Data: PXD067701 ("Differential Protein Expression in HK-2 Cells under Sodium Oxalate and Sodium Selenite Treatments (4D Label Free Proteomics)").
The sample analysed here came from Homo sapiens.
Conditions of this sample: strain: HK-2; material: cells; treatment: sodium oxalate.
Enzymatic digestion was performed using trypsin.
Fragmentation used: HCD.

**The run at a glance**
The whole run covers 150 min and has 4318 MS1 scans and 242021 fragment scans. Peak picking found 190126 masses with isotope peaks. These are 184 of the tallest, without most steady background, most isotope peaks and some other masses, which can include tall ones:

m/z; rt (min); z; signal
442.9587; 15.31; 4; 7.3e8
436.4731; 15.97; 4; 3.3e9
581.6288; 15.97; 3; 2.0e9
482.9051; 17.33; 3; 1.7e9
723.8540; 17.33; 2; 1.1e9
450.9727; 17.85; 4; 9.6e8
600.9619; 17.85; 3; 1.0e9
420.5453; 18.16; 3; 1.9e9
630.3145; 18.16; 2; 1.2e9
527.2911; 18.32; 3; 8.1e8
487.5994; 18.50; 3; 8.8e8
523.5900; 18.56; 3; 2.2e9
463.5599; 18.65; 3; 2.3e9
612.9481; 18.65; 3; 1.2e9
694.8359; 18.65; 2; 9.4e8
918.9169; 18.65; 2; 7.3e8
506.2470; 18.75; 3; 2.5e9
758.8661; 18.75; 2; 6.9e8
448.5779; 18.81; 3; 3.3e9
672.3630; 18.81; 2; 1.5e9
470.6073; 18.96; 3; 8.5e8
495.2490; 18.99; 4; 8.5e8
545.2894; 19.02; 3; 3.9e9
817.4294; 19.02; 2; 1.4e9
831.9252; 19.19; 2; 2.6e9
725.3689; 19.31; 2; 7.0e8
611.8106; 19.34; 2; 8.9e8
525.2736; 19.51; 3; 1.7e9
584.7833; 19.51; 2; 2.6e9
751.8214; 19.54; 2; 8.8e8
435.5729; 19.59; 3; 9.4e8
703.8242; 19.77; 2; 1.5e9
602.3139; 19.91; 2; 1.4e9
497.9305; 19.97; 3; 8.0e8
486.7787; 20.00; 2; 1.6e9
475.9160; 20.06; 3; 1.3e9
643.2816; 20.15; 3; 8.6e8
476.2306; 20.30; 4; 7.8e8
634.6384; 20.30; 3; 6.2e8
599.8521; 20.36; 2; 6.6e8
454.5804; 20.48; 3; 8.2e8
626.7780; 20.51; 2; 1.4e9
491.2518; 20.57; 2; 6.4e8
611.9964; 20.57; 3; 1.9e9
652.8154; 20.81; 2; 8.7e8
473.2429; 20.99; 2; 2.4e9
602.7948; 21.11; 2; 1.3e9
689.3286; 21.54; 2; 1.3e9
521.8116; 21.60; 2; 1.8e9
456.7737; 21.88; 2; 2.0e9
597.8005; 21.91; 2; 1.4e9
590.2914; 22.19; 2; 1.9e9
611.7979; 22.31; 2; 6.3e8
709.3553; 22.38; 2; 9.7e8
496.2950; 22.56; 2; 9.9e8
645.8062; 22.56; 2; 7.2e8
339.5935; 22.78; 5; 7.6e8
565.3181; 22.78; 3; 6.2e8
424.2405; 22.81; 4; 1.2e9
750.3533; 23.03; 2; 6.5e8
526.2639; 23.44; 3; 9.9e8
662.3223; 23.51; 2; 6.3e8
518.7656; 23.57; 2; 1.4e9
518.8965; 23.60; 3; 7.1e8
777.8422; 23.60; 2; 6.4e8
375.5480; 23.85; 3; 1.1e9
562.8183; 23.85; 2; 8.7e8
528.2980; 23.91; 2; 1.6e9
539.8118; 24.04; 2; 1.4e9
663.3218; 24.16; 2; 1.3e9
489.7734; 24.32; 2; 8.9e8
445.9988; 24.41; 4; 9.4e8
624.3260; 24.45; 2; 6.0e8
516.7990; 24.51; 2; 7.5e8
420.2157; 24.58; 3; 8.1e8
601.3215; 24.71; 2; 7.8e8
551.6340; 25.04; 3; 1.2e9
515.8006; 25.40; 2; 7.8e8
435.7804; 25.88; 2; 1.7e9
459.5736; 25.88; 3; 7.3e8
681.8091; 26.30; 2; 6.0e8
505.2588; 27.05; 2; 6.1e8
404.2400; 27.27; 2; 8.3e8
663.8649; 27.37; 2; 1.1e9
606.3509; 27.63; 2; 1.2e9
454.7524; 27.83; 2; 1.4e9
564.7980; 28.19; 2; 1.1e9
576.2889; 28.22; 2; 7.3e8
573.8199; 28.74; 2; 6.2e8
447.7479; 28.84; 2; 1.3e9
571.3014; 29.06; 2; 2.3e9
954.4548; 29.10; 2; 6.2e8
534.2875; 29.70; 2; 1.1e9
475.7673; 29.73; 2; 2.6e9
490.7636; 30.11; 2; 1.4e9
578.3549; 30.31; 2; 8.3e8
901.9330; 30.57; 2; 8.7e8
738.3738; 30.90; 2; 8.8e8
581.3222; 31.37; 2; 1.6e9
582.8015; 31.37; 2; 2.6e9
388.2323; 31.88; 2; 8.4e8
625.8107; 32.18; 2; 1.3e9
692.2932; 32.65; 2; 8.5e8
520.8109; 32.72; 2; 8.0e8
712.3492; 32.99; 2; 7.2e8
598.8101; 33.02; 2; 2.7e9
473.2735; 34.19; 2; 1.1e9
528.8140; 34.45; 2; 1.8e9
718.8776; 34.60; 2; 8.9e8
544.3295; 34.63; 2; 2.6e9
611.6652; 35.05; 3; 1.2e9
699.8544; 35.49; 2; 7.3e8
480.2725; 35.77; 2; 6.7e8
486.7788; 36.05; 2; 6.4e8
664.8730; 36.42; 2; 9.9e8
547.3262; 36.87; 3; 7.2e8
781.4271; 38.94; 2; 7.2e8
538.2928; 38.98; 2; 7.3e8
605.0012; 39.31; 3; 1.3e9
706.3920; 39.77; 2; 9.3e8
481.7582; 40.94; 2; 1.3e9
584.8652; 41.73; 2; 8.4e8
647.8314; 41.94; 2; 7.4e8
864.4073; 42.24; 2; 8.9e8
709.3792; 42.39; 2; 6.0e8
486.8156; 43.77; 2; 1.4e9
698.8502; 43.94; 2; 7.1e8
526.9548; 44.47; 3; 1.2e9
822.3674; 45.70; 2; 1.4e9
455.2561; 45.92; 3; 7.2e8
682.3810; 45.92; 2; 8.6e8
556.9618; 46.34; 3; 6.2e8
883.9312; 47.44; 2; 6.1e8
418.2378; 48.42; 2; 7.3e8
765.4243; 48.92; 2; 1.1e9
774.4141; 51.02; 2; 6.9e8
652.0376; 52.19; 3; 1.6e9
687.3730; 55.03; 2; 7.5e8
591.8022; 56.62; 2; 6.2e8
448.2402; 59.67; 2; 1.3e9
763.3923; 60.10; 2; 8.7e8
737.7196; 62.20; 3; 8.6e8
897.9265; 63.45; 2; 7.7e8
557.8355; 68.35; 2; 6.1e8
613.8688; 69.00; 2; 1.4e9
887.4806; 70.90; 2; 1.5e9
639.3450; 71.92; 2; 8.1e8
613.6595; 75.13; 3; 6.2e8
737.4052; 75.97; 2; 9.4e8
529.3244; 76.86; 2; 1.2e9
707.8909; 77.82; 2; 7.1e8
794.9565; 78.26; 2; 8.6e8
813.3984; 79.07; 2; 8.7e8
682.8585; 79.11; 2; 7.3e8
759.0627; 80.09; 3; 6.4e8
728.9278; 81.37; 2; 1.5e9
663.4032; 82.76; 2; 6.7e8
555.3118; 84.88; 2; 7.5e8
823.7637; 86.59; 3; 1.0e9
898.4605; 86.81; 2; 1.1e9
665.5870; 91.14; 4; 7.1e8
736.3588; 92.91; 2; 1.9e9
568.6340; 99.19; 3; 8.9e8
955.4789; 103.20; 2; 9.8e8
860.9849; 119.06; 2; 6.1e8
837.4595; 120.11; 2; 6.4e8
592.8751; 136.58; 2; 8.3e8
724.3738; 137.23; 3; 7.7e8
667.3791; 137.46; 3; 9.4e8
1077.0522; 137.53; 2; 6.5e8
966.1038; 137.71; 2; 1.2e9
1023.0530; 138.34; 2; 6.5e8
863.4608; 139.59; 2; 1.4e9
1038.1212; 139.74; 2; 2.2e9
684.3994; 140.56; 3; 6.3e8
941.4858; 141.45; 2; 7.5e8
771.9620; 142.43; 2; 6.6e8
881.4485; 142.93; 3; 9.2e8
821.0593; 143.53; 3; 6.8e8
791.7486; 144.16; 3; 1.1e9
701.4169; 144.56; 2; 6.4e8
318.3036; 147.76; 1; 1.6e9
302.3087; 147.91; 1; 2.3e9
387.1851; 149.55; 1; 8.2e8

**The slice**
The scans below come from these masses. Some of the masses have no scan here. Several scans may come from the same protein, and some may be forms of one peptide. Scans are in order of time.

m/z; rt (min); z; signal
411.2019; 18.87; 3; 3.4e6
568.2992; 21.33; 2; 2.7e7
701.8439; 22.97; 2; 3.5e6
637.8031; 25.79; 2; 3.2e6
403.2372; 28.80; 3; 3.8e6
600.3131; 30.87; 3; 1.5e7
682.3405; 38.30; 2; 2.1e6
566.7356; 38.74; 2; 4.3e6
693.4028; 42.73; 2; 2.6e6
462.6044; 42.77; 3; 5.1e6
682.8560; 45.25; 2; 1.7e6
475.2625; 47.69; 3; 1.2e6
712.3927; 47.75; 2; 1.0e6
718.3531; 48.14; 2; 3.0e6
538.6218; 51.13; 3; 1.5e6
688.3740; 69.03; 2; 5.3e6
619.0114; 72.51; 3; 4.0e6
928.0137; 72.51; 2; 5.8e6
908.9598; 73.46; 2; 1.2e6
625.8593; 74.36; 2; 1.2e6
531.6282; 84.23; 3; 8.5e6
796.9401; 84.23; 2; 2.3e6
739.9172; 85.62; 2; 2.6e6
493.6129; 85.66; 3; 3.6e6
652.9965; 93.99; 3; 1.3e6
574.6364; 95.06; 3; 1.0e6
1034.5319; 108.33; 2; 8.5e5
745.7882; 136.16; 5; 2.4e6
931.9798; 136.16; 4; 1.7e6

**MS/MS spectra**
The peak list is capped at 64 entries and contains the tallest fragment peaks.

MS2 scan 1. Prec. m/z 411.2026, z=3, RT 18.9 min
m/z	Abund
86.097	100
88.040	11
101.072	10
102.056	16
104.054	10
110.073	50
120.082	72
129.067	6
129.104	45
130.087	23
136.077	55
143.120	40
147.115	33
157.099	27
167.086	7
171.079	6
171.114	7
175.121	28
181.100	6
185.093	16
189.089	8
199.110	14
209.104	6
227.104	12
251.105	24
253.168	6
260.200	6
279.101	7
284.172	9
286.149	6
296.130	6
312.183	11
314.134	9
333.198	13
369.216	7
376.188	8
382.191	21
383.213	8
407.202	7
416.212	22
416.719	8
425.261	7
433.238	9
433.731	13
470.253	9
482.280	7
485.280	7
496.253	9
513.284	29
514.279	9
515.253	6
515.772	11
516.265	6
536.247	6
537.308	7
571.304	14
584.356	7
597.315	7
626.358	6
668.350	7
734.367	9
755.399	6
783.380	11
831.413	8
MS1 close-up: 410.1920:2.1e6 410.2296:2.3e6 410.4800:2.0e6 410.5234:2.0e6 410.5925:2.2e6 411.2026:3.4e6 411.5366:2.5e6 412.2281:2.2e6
Peak annotations:
102.056 E immonium
110.073 H immonium
129.104 y1-H2O
130.087 y1-NH3
136.077 Y immonium
147.115 y1
157.099 a2
167.086 b2-H2O
185.093 b2
286.149 y4^2+
296.130 b3-H2O
314.134 b3
333.198 y2
407.202 y6-H2O^2+
416.212 y6^2+
470.253 y3
515.253 y8-H2O^2+
571.304 y4
734.367 y5
831.413 y6
ID: SPESPYTHWK
Confidence: secure, 99%
Source protein: Protein arginine N-methyltransferase 1 (PRMT1, Q99873)

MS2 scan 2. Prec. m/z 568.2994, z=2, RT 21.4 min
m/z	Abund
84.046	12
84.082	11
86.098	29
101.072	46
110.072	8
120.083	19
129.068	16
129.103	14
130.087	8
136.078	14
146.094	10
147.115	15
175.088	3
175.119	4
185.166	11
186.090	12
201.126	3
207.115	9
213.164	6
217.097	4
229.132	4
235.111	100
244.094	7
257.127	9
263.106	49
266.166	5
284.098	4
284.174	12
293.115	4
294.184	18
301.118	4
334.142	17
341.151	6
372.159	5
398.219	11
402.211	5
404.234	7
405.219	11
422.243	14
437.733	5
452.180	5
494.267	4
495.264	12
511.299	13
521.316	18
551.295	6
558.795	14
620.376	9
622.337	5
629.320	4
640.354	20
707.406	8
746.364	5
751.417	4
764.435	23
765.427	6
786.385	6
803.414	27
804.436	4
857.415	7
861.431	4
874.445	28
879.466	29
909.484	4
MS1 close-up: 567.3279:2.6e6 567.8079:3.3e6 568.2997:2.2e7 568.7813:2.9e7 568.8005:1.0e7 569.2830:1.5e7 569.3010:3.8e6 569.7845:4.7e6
Peak annotations:
84.046 Q-NH3 immonium
84.082 K-NH3 immonium
101.072 a2
120.083 F immonium
129.068 b2
129.103 y1-H2O
130.087 y1-NH3
147.115 y1
229.132 a3
257.127 b3
294.184 y2
301.118 int. GQD
372.159 b4
404.234 y3-H2O
405.219 y3-NH3
422.243 y3
495.264 y9-H2O^2+
521.316 y4
620.376 y5
707.406 y6
764.435 y7
861.431 y8-H2O
879.466 y8
ID: AGQDGSVVQFK
Confidence: secure, 99%
Source protein: Small ubiquitin-related modifier 3 (SUMO3, P55854) (or a close relative)

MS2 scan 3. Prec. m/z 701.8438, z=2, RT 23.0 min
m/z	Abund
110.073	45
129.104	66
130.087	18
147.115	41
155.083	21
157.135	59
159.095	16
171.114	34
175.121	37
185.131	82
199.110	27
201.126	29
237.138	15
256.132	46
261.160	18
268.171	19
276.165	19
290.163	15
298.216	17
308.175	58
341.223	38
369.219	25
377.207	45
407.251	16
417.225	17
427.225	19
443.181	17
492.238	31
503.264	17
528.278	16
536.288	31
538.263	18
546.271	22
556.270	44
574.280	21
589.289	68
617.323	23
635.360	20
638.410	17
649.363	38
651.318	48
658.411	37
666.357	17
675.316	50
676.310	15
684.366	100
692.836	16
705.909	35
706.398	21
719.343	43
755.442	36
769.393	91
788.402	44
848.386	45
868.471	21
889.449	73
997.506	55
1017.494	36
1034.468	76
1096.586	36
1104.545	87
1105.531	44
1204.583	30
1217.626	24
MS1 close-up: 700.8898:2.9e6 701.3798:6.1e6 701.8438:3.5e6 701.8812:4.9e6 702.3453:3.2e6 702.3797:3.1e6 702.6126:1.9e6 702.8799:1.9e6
Peak annotations:
129.104 y1-H2O
130.087 y1-NH3
147.115 y1
159.095 W immonium
171.114 a2
199.110 b2
256.132 b3
261.160 y2
268.171 int. PGL
341.223 a4
369.219 b4
503.264 y4
574.280 y9^2+
651.318 y11^2+
692.836 precursor-H2O^2+
719.343 y6
848.386 y7
1034.468 y8
1204.583 y10
ID: TPGLWESENQNK
Confidence: secure, 99%
Source protein: Ras-related protein Rab-18 (RAB18, Q9NP72)

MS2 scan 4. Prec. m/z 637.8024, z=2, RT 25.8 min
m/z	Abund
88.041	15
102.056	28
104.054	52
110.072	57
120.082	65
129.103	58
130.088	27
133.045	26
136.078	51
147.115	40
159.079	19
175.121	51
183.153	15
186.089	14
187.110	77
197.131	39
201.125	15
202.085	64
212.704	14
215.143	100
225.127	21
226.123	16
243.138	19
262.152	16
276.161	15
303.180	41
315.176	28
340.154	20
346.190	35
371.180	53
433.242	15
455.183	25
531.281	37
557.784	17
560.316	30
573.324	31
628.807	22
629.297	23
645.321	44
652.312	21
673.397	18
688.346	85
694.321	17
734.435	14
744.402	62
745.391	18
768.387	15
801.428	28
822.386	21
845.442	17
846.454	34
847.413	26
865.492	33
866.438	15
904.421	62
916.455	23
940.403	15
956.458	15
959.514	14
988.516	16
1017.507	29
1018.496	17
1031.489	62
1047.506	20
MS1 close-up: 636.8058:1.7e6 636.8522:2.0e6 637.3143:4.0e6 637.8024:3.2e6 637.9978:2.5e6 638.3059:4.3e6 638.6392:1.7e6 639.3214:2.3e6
Peak annotations:
133.045 a1
175.121 y1
371.180 b3
531.281 y4
557.784 y9^2+
645.321 y5
904.421 y7
1017.507 y8
ID: C(cam)PLC(cam)VNPVC(cam)R
Confidence: secure, 99%
Source protein: Ferrochelatase, mitochondrial (FECH, P22830)

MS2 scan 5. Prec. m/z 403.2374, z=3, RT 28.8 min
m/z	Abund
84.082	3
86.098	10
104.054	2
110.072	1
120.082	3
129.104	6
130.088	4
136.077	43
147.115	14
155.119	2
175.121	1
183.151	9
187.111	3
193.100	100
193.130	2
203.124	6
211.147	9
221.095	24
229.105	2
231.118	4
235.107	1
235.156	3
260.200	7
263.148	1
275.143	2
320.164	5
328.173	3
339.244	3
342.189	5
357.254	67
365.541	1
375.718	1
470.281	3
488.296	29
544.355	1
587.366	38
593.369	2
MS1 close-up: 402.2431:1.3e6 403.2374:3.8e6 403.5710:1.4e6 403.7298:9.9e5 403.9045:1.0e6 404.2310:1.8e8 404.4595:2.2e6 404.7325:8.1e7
Peak annotations: nothing assigned
ID: unidentified

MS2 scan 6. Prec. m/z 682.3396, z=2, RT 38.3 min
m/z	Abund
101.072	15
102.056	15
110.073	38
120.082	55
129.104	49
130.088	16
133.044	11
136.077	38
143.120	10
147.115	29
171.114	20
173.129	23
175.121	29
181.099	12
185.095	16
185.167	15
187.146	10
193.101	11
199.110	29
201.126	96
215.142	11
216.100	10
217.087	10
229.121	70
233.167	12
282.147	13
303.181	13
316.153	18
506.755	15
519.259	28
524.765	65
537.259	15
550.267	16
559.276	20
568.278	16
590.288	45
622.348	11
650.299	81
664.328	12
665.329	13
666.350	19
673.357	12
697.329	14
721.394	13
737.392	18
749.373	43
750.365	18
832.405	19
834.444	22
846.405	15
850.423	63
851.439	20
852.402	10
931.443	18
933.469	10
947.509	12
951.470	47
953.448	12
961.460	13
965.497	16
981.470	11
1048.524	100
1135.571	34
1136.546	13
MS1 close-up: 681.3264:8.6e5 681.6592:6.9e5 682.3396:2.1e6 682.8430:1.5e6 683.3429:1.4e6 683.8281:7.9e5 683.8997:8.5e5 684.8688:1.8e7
Peak annotations:
102.056 E immonium
171.114 int. PT-CO
175.121 y1
181.099 int. PT-H2O
185.095 int. SP
199.110 int. PT
201.126 a2
229.121 b2
303.181 y3
316.153 b3
519.259 y5
524.765 y10^2+
559.276 y11-H2O^2+
568.278 y11^2+
650.299 y6
749.373 y7
832.405 y8-H2O
850.423 y8
933.469 y9-H2O
951.470 y9
1048.524 y10
1135.571 y11
ID: DLSPTTVMSEGAR
Confidence: secure, 99%
Source protein: Flavin reductase (NADPH) (BLVRB, P30043)

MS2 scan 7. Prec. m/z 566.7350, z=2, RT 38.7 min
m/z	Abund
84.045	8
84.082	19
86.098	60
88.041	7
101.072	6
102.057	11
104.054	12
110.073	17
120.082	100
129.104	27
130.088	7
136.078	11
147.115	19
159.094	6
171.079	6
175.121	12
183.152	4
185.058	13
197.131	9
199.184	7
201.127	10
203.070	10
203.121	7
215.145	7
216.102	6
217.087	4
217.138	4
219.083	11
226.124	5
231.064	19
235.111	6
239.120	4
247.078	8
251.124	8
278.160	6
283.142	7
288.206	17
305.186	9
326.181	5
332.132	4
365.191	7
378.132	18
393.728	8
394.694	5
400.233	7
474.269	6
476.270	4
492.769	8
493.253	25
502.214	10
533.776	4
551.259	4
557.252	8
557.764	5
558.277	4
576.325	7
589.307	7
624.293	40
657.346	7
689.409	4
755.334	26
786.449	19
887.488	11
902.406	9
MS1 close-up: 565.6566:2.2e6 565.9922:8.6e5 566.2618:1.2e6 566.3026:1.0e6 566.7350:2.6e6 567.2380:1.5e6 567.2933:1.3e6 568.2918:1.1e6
Peak annotations:
84.082 K-NH3 immonium
88.041 a1
104.054 M immonium
120.082 F immonium
129.104 y1-H2O
130.088 y1-NH3
147.115 y1
203.070 a2
216.102 int. GAS
231.064 b2
278.160 y2
365.191 y3
378.132 b3
493.253 y5
624.293 y6
755.334 y7
902.406 y8
ID: DDFMMGASMK
Confidence: secure, 99%
Source protein: RRP15-like protein (RRP15, Q9Y3B9)

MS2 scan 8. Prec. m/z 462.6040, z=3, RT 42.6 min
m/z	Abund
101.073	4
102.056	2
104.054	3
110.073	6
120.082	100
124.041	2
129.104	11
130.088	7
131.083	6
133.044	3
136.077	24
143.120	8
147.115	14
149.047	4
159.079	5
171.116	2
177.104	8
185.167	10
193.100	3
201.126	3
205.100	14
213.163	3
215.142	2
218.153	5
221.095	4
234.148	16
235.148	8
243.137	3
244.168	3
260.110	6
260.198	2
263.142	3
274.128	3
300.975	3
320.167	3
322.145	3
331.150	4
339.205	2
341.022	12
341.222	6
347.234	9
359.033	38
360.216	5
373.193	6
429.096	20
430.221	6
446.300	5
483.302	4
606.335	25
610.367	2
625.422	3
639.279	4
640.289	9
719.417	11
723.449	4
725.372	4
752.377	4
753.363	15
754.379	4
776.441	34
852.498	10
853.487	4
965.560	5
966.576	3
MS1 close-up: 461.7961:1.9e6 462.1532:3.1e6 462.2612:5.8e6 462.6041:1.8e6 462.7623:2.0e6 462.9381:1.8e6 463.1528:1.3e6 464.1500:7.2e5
Peak annotations:
101.073 Q immonium
102.056 E immonium
110.073 H immonium
129.104 y1-H2O
130.088 y1-NH3
131.083 a2
136.077 Y immonium
147.115 y1
159.079 b2
322.145 b3
483.302 y8^2+
610.367 y5
723.449 y6
776.441 b7
852.498 y7
965.560 y8
ID: TGYVIELQHVVK
Confidence: probable, 90%
Source protein: Glutamine--tRNA ligase (QARS1, P47897)

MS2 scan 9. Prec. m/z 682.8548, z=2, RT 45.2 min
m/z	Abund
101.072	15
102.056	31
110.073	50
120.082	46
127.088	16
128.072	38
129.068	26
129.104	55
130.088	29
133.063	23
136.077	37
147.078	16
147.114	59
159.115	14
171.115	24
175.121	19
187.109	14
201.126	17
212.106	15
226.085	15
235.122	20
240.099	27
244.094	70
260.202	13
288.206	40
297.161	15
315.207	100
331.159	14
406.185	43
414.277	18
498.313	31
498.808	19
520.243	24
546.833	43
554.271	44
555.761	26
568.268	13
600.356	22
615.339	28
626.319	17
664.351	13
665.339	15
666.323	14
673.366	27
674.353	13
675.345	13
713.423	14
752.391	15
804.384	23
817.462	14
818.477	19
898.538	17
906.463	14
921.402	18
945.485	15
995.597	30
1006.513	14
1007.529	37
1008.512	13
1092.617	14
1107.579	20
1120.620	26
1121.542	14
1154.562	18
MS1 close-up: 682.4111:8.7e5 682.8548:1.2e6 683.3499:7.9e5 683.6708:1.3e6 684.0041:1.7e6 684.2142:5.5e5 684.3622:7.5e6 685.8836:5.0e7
Peak annotations:
101.072 Q immonium
102.056 a1
129.104 y1-H2O
130.088 y1-NH3
136.077 Y immonium
147.114 y1
201.126 y2-NH3
240.099 b2-H2O
315.207 y3
414.277 y4
600.356 y5
1107.579 y10
ID: EQSGSYIWVPAK
Confidence: secure, 99%
Source protein: Disks large homolog 1 (DLG1, Q12959)

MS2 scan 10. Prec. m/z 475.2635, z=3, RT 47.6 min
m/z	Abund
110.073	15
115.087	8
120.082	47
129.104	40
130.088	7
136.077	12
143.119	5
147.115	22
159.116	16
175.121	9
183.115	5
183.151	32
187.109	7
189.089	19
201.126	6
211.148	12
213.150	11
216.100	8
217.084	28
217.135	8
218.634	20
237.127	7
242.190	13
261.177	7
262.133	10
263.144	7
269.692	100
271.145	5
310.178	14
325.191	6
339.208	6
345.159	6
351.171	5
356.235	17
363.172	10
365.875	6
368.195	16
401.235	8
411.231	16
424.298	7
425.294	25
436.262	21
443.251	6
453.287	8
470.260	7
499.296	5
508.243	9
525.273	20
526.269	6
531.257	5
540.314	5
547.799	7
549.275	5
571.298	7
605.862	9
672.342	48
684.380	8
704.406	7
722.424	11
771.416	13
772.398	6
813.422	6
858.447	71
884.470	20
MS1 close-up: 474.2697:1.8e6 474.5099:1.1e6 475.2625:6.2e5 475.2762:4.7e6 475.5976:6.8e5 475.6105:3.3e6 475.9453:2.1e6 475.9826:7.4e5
Peak annotations:
110.073 H immonium
175.121 y1
189.089 a2
217.084 b2
540.314 b5
547.799 y10^2+
571.298 y5
684.380 y6
813.422 y7
884.470 y8
ID: SELPIAELTGHTR
Confidence: probable, 90%
Source protein: WD repeat-containing protein 26 (WDR26, Q9H7D7)

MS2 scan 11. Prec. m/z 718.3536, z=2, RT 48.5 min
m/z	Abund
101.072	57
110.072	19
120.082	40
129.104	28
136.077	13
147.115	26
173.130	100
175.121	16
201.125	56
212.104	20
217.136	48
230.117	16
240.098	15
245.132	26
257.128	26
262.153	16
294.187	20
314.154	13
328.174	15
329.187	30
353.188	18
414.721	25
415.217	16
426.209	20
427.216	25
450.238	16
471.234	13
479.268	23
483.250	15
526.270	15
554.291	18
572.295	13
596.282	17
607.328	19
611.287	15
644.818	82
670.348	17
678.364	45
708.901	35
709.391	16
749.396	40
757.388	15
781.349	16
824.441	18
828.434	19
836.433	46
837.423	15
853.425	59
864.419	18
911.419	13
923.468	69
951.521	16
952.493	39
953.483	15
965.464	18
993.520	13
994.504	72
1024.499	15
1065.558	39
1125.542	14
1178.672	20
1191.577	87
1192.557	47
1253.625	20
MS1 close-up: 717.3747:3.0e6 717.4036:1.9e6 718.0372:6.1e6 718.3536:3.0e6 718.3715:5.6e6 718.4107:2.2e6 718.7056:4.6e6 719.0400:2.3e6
Peak annotations:
120.082 F immonium
175.121 y1
217.136 a2
245.132 b2
471.234 b4
596.282 y10^2+
644.818 y11^2+
781.349 y6
965.464 y8
1191.577 y10
ID: FPPEAINNFC(cam)AR
Confidence: favoured, 75%
Next best: something unlisted (outside chance, 25%)
Source protein: Glutamine--tRNA ligase (QARS1, P47897), if the peptide is right

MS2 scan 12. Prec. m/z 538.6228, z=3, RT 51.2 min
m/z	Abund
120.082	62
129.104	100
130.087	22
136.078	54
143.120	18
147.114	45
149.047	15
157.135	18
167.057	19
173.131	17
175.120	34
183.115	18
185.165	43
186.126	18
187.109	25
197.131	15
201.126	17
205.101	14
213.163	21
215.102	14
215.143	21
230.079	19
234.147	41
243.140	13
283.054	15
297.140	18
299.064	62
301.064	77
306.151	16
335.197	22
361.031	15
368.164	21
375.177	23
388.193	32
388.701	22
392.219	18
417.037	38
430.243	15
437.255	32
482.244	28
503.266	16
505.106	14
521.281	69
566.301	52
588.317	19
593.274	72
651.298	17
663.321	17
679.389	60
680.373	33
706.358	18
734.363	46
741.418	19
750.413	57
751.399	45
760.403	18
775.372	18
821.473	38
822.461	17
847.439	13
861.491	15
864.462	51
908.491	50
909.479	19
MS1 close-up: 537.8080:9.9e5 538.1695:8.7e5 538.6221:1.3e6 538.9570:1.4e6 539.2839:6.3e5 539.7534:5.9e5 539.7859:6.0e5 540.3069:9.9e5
Peak annotations:
136.078 Y immonium
175.120 y1
297.140 b5^2+
368.164 b3
388.193 b7-H2O^2+
437.255 y3
566.301 y4
593.274 b5
679.389 y5
706.358 b6
908.491 y8
ID: HTEPQLSAALEYVR
Confidence: secure, 99%
Source protein: Glutamine--tRNA ligase (QARS1, P47897)

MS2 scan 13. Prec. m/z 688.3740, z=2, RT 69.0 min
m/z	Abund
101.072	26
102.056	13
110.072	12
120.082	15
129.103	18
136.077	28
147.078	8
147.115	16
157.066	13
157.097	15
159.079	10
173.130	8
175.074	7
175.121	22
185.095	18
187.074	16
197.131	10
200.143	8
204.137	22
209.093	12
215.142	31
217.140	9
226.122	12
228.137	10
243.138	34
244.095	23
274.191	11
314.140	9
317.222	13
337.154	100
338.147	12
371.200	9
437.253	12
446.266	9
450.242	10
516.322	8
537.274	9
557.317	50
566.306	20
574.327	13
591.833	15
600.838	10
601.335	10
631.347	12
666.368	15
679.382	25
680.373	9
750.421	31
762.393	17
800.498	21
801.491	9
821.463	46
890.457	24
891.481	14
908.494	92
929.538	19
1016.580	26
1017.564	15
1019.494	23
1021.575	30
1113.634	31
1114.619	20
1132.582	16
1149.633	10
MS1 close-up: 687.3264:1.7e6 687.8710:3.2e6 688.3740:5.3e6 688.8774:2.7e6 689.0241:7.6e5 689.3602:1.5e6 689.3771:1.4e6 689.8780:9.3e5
Relative to scan 12, the neutral mass is about 238.11 Da lighter. Shared peaks include that scan's y1, y3, y5 and y8.
Peak annotations:
101.072 Q immonium
102.056 a1
136.077 Y immonium
159.079 int. SA
175.121 y1
209.093 b2-H2O
215.142 int. LE-CO
226.122 int. PQ
243.138 int. LE
274.191 y2
337.154 b3-H2O
437.253 y3
450.242 b4-H2O
537.274 b5-H2O
566.306 y10-H2O^2+
679.382 y5
750.421 y6
821.463 y7
891.481 y8-NH3
908.494 y8
1021.575 y9
1149.633 y10
ID: EPQLSAALEYVR
Confidence: secure, 99%
Source protein: Glutamine--tRNA ligase (QARS1, P47897)

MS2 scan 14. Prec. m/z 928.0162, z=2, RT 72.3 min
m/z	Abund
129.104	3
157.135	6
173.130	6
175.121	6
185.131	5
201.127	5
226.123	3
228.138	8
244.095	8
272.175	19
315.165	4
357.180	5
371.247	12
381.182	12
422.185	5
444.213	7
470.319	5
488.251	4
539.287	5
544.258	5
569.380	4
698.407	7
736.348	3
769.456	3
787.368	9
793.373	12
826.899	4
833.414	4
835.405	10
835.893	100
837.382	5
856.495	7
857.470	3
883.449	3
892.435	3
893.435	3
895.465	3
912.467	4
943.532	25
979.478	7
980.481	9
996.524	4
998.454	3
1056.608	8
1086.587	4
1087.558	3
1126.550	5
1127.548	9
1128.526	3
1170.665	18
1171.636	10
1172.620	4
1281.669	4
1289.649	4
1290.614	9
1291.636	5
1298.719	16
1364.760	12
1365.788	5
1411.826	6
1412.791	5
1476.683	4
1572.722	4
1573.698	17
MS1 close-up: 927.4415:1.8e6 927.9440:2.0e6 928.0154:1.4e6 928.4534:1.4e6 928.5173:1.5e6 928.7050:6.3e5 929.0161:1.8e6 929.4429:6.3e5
Peak annotations:
173.130 a2
175.121 y1
201.127 b2
272.175 y2
315.165 b3
357.180 int. NEL
371.247 y3
444.213 b4
470.319 y4
539.287 b5-H2O
569.380 y5
698.407 y6
769.456 y7
856.495 y8
895.465 b8-NH3
912.467 b8
943.532 y9
1056.608 y10
1170.665 y11
1281.669 y12-NH3
1298.719 y12
1411.826 y13
ID: TVNELQNLSSAEVVVPR
Confidence: secure, 99%
Source protein: Insulin-like growth factor 2 mRNA-binding protein 3 (IGF2BP3, O00425)

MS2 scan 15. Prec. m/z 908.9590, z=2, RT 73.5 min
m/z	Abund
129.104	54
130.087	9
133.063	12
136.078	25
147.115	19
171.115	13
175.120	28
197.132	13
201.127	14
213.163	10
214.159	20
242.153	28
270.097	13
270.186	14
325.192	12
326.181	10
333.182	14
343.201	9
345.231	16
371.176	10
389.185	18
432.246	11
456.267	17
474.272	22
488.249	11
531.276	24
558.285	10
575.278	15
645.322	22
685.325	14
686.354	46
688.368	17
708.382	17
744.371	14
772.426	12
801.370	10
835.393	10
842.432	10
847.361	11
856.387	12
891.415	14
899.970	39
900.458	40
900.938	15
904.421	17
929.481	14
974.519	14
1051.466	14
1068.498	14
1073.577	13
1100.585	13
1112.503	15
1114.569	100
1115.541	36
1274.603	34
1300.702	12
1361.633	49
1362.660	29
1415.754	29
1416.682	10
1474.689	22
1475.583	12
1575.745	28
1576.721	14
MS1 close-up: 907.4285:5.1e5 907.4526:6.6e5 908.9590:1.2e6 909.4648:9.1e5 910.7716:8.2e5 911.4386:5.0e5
Relative to scan 4, the neutral mass is about 542.31 Da heavier. The peaks in common include scan 4's y1, y4, y5 and y7.
Peak annotations:
175.120 y1
214.159 a2
242.153 b2
325.192 b3-H2O
343.201 b3
371.176 int. C(cam)PL
531.276 y4
645.322 y5
685.325 b6-H2O
744.371 y6
900.458 precursor-NH3^2+
904.421 y7
1114.569 y9
1274.603 y10
1361.633 y11
1474.689 y12
1575.745 y13
ID: QLTLSC(cam)PLC(cam)VNPVC(cam)R
Confidence: secure, 99%
Source protein: Ferrochelatase, mitochondrial (FECH, P22830)

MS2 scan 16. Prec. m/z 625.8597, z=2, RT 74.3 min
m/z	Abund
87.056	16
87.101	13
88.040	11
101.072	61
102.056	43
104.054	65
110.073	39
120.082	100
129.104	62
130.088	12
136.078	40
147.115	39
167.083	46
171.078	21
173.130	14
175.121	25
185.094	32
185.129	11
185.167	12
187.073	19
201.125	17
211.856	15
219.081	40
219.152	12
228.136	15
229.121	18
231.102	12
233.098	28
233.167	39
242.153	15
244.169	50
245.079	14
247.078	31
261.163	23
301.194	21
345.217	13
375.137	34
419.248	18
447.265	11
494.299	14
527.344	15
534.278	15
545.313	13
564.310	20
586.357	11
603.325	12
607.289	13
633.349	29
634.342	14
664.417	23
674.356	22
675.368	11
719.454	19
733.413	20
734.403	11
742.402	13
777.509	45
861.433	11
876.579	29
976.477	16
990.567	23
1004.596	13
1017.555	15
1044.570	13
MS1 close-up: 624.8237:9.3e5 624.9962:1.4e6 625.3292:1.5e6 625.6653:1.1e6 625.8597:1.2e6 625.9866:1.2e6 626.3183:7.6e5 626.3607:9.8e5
Peak annotations:
88.040 a1
101.072 Q immonium
104.054 M immonium
110.073 H immonium
129.104 y1-H2O
130.088 y1-NH3
147.115 y1
219.081 a2
244.169 y2
247.078 b2
301.194 y3
375.137 b3
664.417 y6
777.509 y7
876.579 y8
ID: DMQVLHLLGPK
Confidence: secure, 99%
Source protein: Glutamine--tRNA ligase (QARS1, P47897)

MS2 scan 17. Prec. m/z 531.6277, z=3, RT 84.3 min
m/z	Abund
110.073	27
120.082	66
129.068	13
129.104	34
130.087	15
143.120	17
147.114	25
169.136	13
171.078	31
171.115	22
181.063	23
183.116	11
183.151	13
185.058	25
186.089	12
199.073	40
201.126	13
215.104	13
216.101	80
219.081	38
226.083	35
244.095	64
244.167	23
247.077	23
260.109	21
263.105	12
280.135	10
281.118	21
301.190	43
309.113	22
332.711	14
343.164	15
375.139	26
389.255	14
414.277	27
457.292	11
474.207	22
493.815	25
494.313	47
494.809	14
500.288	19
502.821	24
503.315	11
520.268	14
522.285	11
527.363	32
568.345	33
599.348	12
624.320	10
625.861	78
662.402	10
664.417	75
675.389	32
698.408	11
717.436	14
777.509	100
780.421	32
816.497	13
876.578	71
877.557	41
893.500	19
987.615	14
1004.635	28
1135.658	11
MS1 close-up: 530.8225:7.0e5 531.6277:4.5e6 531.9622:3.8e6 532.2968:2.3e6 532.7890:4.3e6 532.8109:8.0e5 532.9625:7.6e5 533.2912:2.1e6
Against scan 16, this peptide measures about 342.16 Da heavier. The peaks in common include that scan's y1, y2, y3, y6, y7 and y8.
Peak annotations:
110.073 H immonium
129.104 y1-H2O
130.087 y1-NH3
143.120 int. LG-CO
147.114 y1
171.115 int. LG
215.104 int. VD
216.101 a2
219.081 int. DM-CO
226.083 b2-H2O
244.095 b2
244.167 y2
247.077 int. DM
260.109 int. MQ
301.190 y3
332.711 y6^2+
343.164 b3
375.139 int. DMQ
389.255 y7^2+
414.277 y4
474.207 int. VDMQ
494.313 y9-NH3^2+
502.821 y9^2+
527.363 y5
568.345 y10^2+
625.861 y11^2+
664.417 y6
675.389 y12^2+
777.509 y7
876.578 y8
987.615 y9-NH3
1004.635 y9
1135.658 y10
ID: NEVDMQVLHLLGPK
Confidence: secure, 99%
Source protein: Glutamine--tRNA ligase (QARS1, P47897)

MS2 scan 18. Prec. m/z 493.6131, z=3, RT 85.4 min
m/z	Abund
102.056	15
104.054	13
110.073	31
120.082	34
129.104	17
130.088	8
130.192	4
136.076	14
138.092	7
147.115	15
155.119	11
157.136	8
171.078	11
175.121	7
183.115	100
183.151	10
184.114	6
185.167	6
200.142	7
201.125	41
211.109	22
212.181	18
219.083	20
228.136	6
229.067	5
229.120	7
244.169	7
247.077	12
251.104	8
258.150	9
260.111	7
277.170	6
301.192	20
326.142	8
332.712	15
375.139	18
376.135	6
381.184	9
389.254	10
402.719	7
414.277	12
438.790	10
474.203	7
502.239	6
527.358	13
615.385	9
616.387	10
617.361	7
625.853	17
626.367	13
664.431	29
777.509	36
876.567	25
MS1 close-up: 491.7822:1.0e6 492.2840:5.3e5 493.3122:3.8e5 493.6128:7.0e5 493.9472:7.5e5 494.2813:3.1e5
Relative to scan 17, this peptide measures about 114.04 Da lighter. Shared peaks include that scan's y4, y5, y6, y6^2+, y7, y7^2+, y8 and y11^2+. Moved by the same mass: scan 17's b3 to 229.120 (b2 here).
Peak annotations:
102.056 a1
104.054 M immonium
110.073 H immonium
129.104 y1-H2O
130.088 y1-NH3
147.115 y1
200.142 int. QV-CO
201.125 a2
211.109 b2-H2O
219.083 int. DM-CO
228.136 int. QV
229.120 b2
244.169 y2
247.077 int. DM
301.192 y3
326.142 b3-H2O
332.712 y6^2+
375.139 int. DMQ
389.254 y7^2+
414.277 y4
438.790 y8^2+
474.203 int. VDMQ
527.358 y5
625.853 y11^2+
664.431 y6
777.509 y7
876.567 y8
ID: EVDMQVLHLLGPK
Confidence: secure, 99%
Source protein: Glutamine--tRNA ligase (QARS1, P47897)

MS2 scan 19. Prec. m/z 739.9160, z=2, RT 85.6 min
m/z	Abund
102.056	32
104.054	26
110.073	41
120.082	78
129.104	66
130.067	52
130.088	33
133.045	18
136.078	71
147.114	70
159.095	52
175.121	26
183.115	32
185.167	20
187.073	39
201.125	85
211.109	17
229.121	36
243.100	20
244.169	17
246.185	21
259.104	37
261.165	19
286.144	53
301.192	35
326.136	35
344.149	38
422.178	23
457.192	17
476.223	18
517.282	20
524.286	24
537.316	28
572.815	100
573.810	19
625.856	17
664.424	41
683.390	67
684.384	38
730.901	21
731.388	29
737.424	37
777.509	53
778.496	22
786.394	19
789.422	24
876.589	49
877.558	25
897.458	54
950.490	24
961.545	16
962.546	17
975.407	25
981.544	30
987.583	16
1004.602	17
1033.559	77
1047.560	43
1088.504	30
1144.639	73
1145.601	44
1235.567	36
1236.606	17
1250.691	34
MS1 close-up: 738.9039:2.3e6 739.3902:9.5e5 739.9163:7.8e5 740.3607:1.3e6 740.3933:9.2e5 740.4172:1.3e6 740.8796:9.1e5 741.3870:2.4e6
Same neutral mass as scan 18, in a different charge state and at about the same time. The peaks in common include scan 18's b2, y1, y2, y3, y6, y7 and y11^2+.
Peak annotations:
102.056 a1
104.054 M immonium
110.073 H immonium
129.104 y1-H2O
130.088 y1-NH3
147.114 y1
201.125 a2
211.109 b2-H2O
229.121 b2
244.169 y2
301.192 y3
326.136 b3-H2O
344.149 b3
625.856 y11^2+
664.424 y6
777.509 y7
ID: EVDMQVLHLLGPK
Confidence: secure, 99%
Source protein: Glutamine--tRNA ligase (QARS1, P47897)

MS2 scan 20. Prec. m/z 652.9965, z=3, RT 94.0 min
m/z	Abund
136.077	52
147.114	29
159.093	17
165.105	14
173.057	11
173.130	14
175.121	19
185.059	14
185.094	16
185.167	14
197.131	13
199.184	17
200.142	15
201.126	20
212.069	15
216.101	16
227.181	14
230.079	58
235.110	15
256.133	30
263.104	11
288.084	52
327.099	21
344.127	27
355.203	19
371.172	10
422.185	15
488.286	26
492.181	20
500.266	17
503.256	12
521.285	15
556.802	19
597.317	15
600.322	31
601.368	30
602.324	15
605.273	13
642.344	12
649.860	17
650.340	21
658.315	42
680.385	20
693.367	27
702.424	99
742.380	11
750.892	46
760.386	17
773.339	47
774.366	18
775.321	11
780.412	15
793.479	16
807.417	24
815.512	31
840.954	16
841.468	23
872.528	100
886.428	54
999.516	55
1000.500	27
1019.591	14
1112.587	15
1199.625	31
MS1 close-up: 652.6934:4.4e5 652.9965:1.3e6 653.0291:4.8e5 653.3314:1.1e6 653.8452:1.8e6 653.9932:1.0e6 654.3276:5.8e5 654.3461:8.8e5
Peak annotations:
175.121 y1
212.069 b2-H2O
230.079 b2
327.099 b3-NH3
344.127 b3
422.185 y3
500.266 y8^2+
556.802 y9^2+
600.322 y10^2+
649.860 y11^2+
658.315 y5
693.367 y12^2+
742.380 y13-NH3^2+
750.892 y13^2+
773.339 y6
807.417 y14^2+
886.428 y7
999.516 y8
1112.587 y9
1199.625 y10
ID: DNNLDSVSLLIDHVC(cam)SR
Confidence: secure, 99%
Source protein: WD repeat-containing protein 26 (WDR26, Q9H7D7)

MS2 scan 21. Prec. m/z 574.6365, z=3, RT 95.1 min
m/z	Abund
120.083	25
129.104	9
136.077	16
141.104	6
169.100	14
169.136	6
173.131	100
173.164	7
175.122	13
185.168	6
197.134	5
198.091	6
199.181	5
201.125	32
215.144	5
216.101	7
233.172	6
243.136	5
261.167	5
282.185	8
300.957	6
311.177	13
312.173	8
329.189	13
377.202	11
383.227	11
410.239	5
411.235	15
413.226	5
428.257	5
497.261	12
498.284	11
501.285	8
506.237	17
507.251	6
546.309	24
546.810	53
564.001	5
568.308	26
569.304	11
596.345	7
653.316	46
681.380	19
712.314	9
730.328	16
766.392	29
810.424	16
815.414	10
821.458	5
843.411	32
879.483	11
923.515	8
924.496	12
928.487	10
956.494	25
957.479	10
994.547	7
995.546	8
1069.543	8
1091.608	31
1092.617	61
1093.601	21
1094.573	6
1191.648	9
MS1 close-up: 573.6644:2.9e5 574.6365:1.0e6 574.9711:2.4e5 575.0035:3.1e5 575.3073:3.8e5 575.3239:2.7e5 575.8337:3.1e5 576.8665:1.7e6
Peak annotations:
120.083 F immonium
175.122 y1
377.202 y3
506.237 y4
653.316 y5
712.314 b6-H2O
730.328 b6
766.392 y6
815.414 a7
843.411 b7
879.483 y7
956.494 b8
ID: RPMEESLLLFEAMR
Confidence: secure, 99%
Source protein: Glutamine--tRNA ligase (QARS1, P47897)

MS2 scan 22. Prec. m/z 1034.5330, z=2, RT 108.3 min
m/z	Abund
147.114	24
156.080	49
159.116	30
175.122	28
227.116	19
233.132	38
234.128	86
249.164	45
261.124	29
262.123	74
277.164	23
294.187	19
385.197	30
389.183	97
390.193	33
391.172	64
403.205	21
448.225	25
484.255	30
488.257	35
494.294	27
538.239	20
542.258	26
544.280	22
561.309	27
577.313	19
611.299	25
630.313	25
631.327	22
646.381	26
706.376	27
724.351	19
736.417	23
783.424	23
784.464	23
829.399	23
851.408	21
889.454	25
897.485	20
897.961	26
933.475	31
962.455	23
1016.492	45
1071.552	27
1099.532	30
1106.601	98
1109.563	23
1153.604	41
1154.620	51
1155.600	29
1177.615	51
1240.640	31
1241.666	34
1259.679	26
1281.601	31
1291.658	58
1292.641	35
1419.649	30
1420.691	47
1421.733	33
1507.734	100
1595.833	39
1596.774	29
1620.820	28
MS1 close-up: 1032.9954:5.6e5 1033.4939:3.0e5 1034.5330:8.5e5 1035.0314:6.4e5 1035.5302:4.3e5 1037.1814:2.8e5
Peak annotations:
147.114 y1
249.164 a2
294.187 y2
448.225 b4
494.294 y4
544.280 b5-NH3
561.309 b5
630.313 b6-H2O
736.417 y6
962.455 b9
1177.615 y11
1291.658 y12
1420.691 y13
1507.734 y14
1620.820 y15
ID: YIGNLSENAAPSDLESIFK
Confidence: secure, 99%
Source protein: Insulin-like growth factor 2 mRNA-binding protein 3 (IGF2BP3, O00425)

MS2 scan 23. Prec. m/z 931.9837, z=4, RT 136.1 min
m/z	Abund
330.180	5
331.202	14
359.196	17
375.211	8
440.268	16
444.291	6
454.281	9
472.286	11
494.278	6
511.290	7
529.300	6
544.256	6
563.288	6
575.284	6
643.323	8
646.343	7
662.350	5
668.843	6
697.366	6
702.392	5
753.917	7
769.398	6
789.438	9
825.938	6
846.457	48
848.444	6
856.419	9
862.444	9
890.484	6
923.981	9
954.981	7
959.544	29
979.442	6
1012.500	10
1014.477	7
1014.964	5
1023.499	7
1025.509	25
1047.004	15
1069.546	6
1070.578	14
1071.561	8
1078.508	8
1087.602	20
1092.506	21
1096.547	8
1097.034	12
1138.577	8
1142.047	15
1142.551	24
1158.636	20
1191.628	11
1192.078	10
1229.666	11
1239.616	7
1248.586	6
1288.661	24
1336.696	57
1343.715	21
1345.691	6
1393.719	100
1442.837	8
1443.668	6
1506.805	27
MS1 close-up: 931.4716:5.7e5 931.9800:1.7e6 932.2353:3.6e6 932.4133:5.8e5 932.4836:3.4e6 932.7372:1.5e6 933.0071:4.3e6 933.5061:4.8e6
Peak annotations:
440.268 y4
511.290 b10-H2O^2+
646.343 b12^2+
702.392 y6
769.398 b14^2+
789.438 y7
825.938 b15^2+
846.457 y8
856.419 b23^3+
954.981 b17^2+
959.544 y9
1012.500 b18^2+
1070.578 y10-NH3
1087.602 y10
1092.506 b19^2+
1142.047 b20^2+
1142.551 b20^2+ 13C
1158.636 y11
1229.666 y12
1239.616 b22-H2O^2+
1248.586 b22^2+
1343.715 y13
ID: GVAFFPLHIGDHVFIEEDC(cam)VVNAAQIGSYVHVGK
Confidence: probable, 90%
Source protein: Dynactin subunit 5 (DCTN5, Q9BTE1)

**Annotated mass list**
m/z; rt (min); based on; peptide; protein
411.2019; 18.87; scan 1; SPESPYTHWK; PRMT1
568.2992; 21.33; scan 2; AGQDGSVVQFK; SUMO3 (or a close relative)
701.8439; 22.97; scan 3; TPGLWESENQNK; RAB18
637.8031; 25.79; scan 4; C(cam)PLC(cam)VNPVC(cam)R; FECH
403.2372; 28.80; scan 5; unassigned; -
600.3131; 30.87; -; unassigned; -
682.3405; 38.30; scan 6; DLSPTTVMSEGAR; BLVRB
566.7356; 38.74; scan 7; DDFMMGASMK; RRP15
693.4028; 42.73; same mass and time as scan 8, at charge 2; TGYVIELQHVVK; QARS1
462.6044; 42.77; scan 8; TGYVIELQHVVK; QARS1
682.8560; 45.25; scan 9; EQSGSYIWVPAK; DLG1
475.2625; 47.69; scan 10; SELPIAELTGHTR; WDR26
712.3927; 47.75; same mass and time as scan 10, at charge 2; SELPIAELTGHTR; WDR26
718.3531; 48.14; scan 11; FPPEAINNFC(cam)AR (uncertain); QARS1, if the peptide is right
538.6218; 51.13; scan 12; HTEPQLSAALEYVR; QARS1
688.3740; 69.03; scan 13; EPQLSAALEYVR; QARS1
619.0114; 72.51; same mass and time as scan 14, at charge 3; TVNELQNLSSAEVVVPR; IGF2BP3
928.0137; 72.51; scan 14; TVNELQNLSSAEVVVPR; IGF2BP3
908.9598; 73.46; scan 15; QLTLSC(cam)PLC(cam)VNPVC(cam)R; FECH
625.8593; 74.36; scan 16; DMQVLHLLGPK; QARS1
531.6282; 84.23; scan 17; NEVDMQVLHLLGPK; QARS1
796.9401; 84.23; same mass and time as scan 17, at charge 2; NEVDMQVLHLLGPK; QARS1
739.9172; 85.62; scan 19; EVDMQVLHLLGPK; QARS1
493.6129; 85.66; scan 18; EVDMQVLHLLGPK; QARS1
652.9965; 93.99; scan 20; DNNLDSVSLLIDHVC(cam)SR; WDR26
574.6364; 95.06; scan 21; RPMEESLLLFEAMR; QARS1
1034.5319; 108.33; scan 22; YIGNLSENAAPSDLESIFK; IGF2BP3
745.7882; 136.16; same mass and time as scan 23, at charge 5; GVAFFPLHIGDHVFIEEDC(cam)VVNAAQIGSYVHVGK; DCTN5
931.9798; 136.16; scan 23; GVAFFPLHIGDHVFIEEDC(cam)VVNAAQIGSYVHVGK; DCTN5

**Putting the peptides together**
- Scans 4 and 15: 2 peptides of Ferrochelatase, mitochondrial (FECH, P22830). These scans cover residues 398-412 of its 423 residues.
- Scans 8, 12, 13, 16, 17, 18, 19 and 21: 7 peptides of Glutamine--tRNA ligase (QARS1, P47897). These scans cover residues 82-95, 167-180, 378-391 and 641-652 of its 775 residues. Scan 11 may belong here too.
- Scans 10 and 20: 2 peptides of WD repeat-containing protein 26 (WDR26, Q9H7D7). These scans cover residues 324-340 and 602-614 of its 661 residues.
- Scans 14 and 22: 2 peptides of Insulin-like growth factor 2 mRNA-binding protein 3 (IGF2BP3, O00425). These scans cover residues 5-23 and 509-525 of its 579 residues.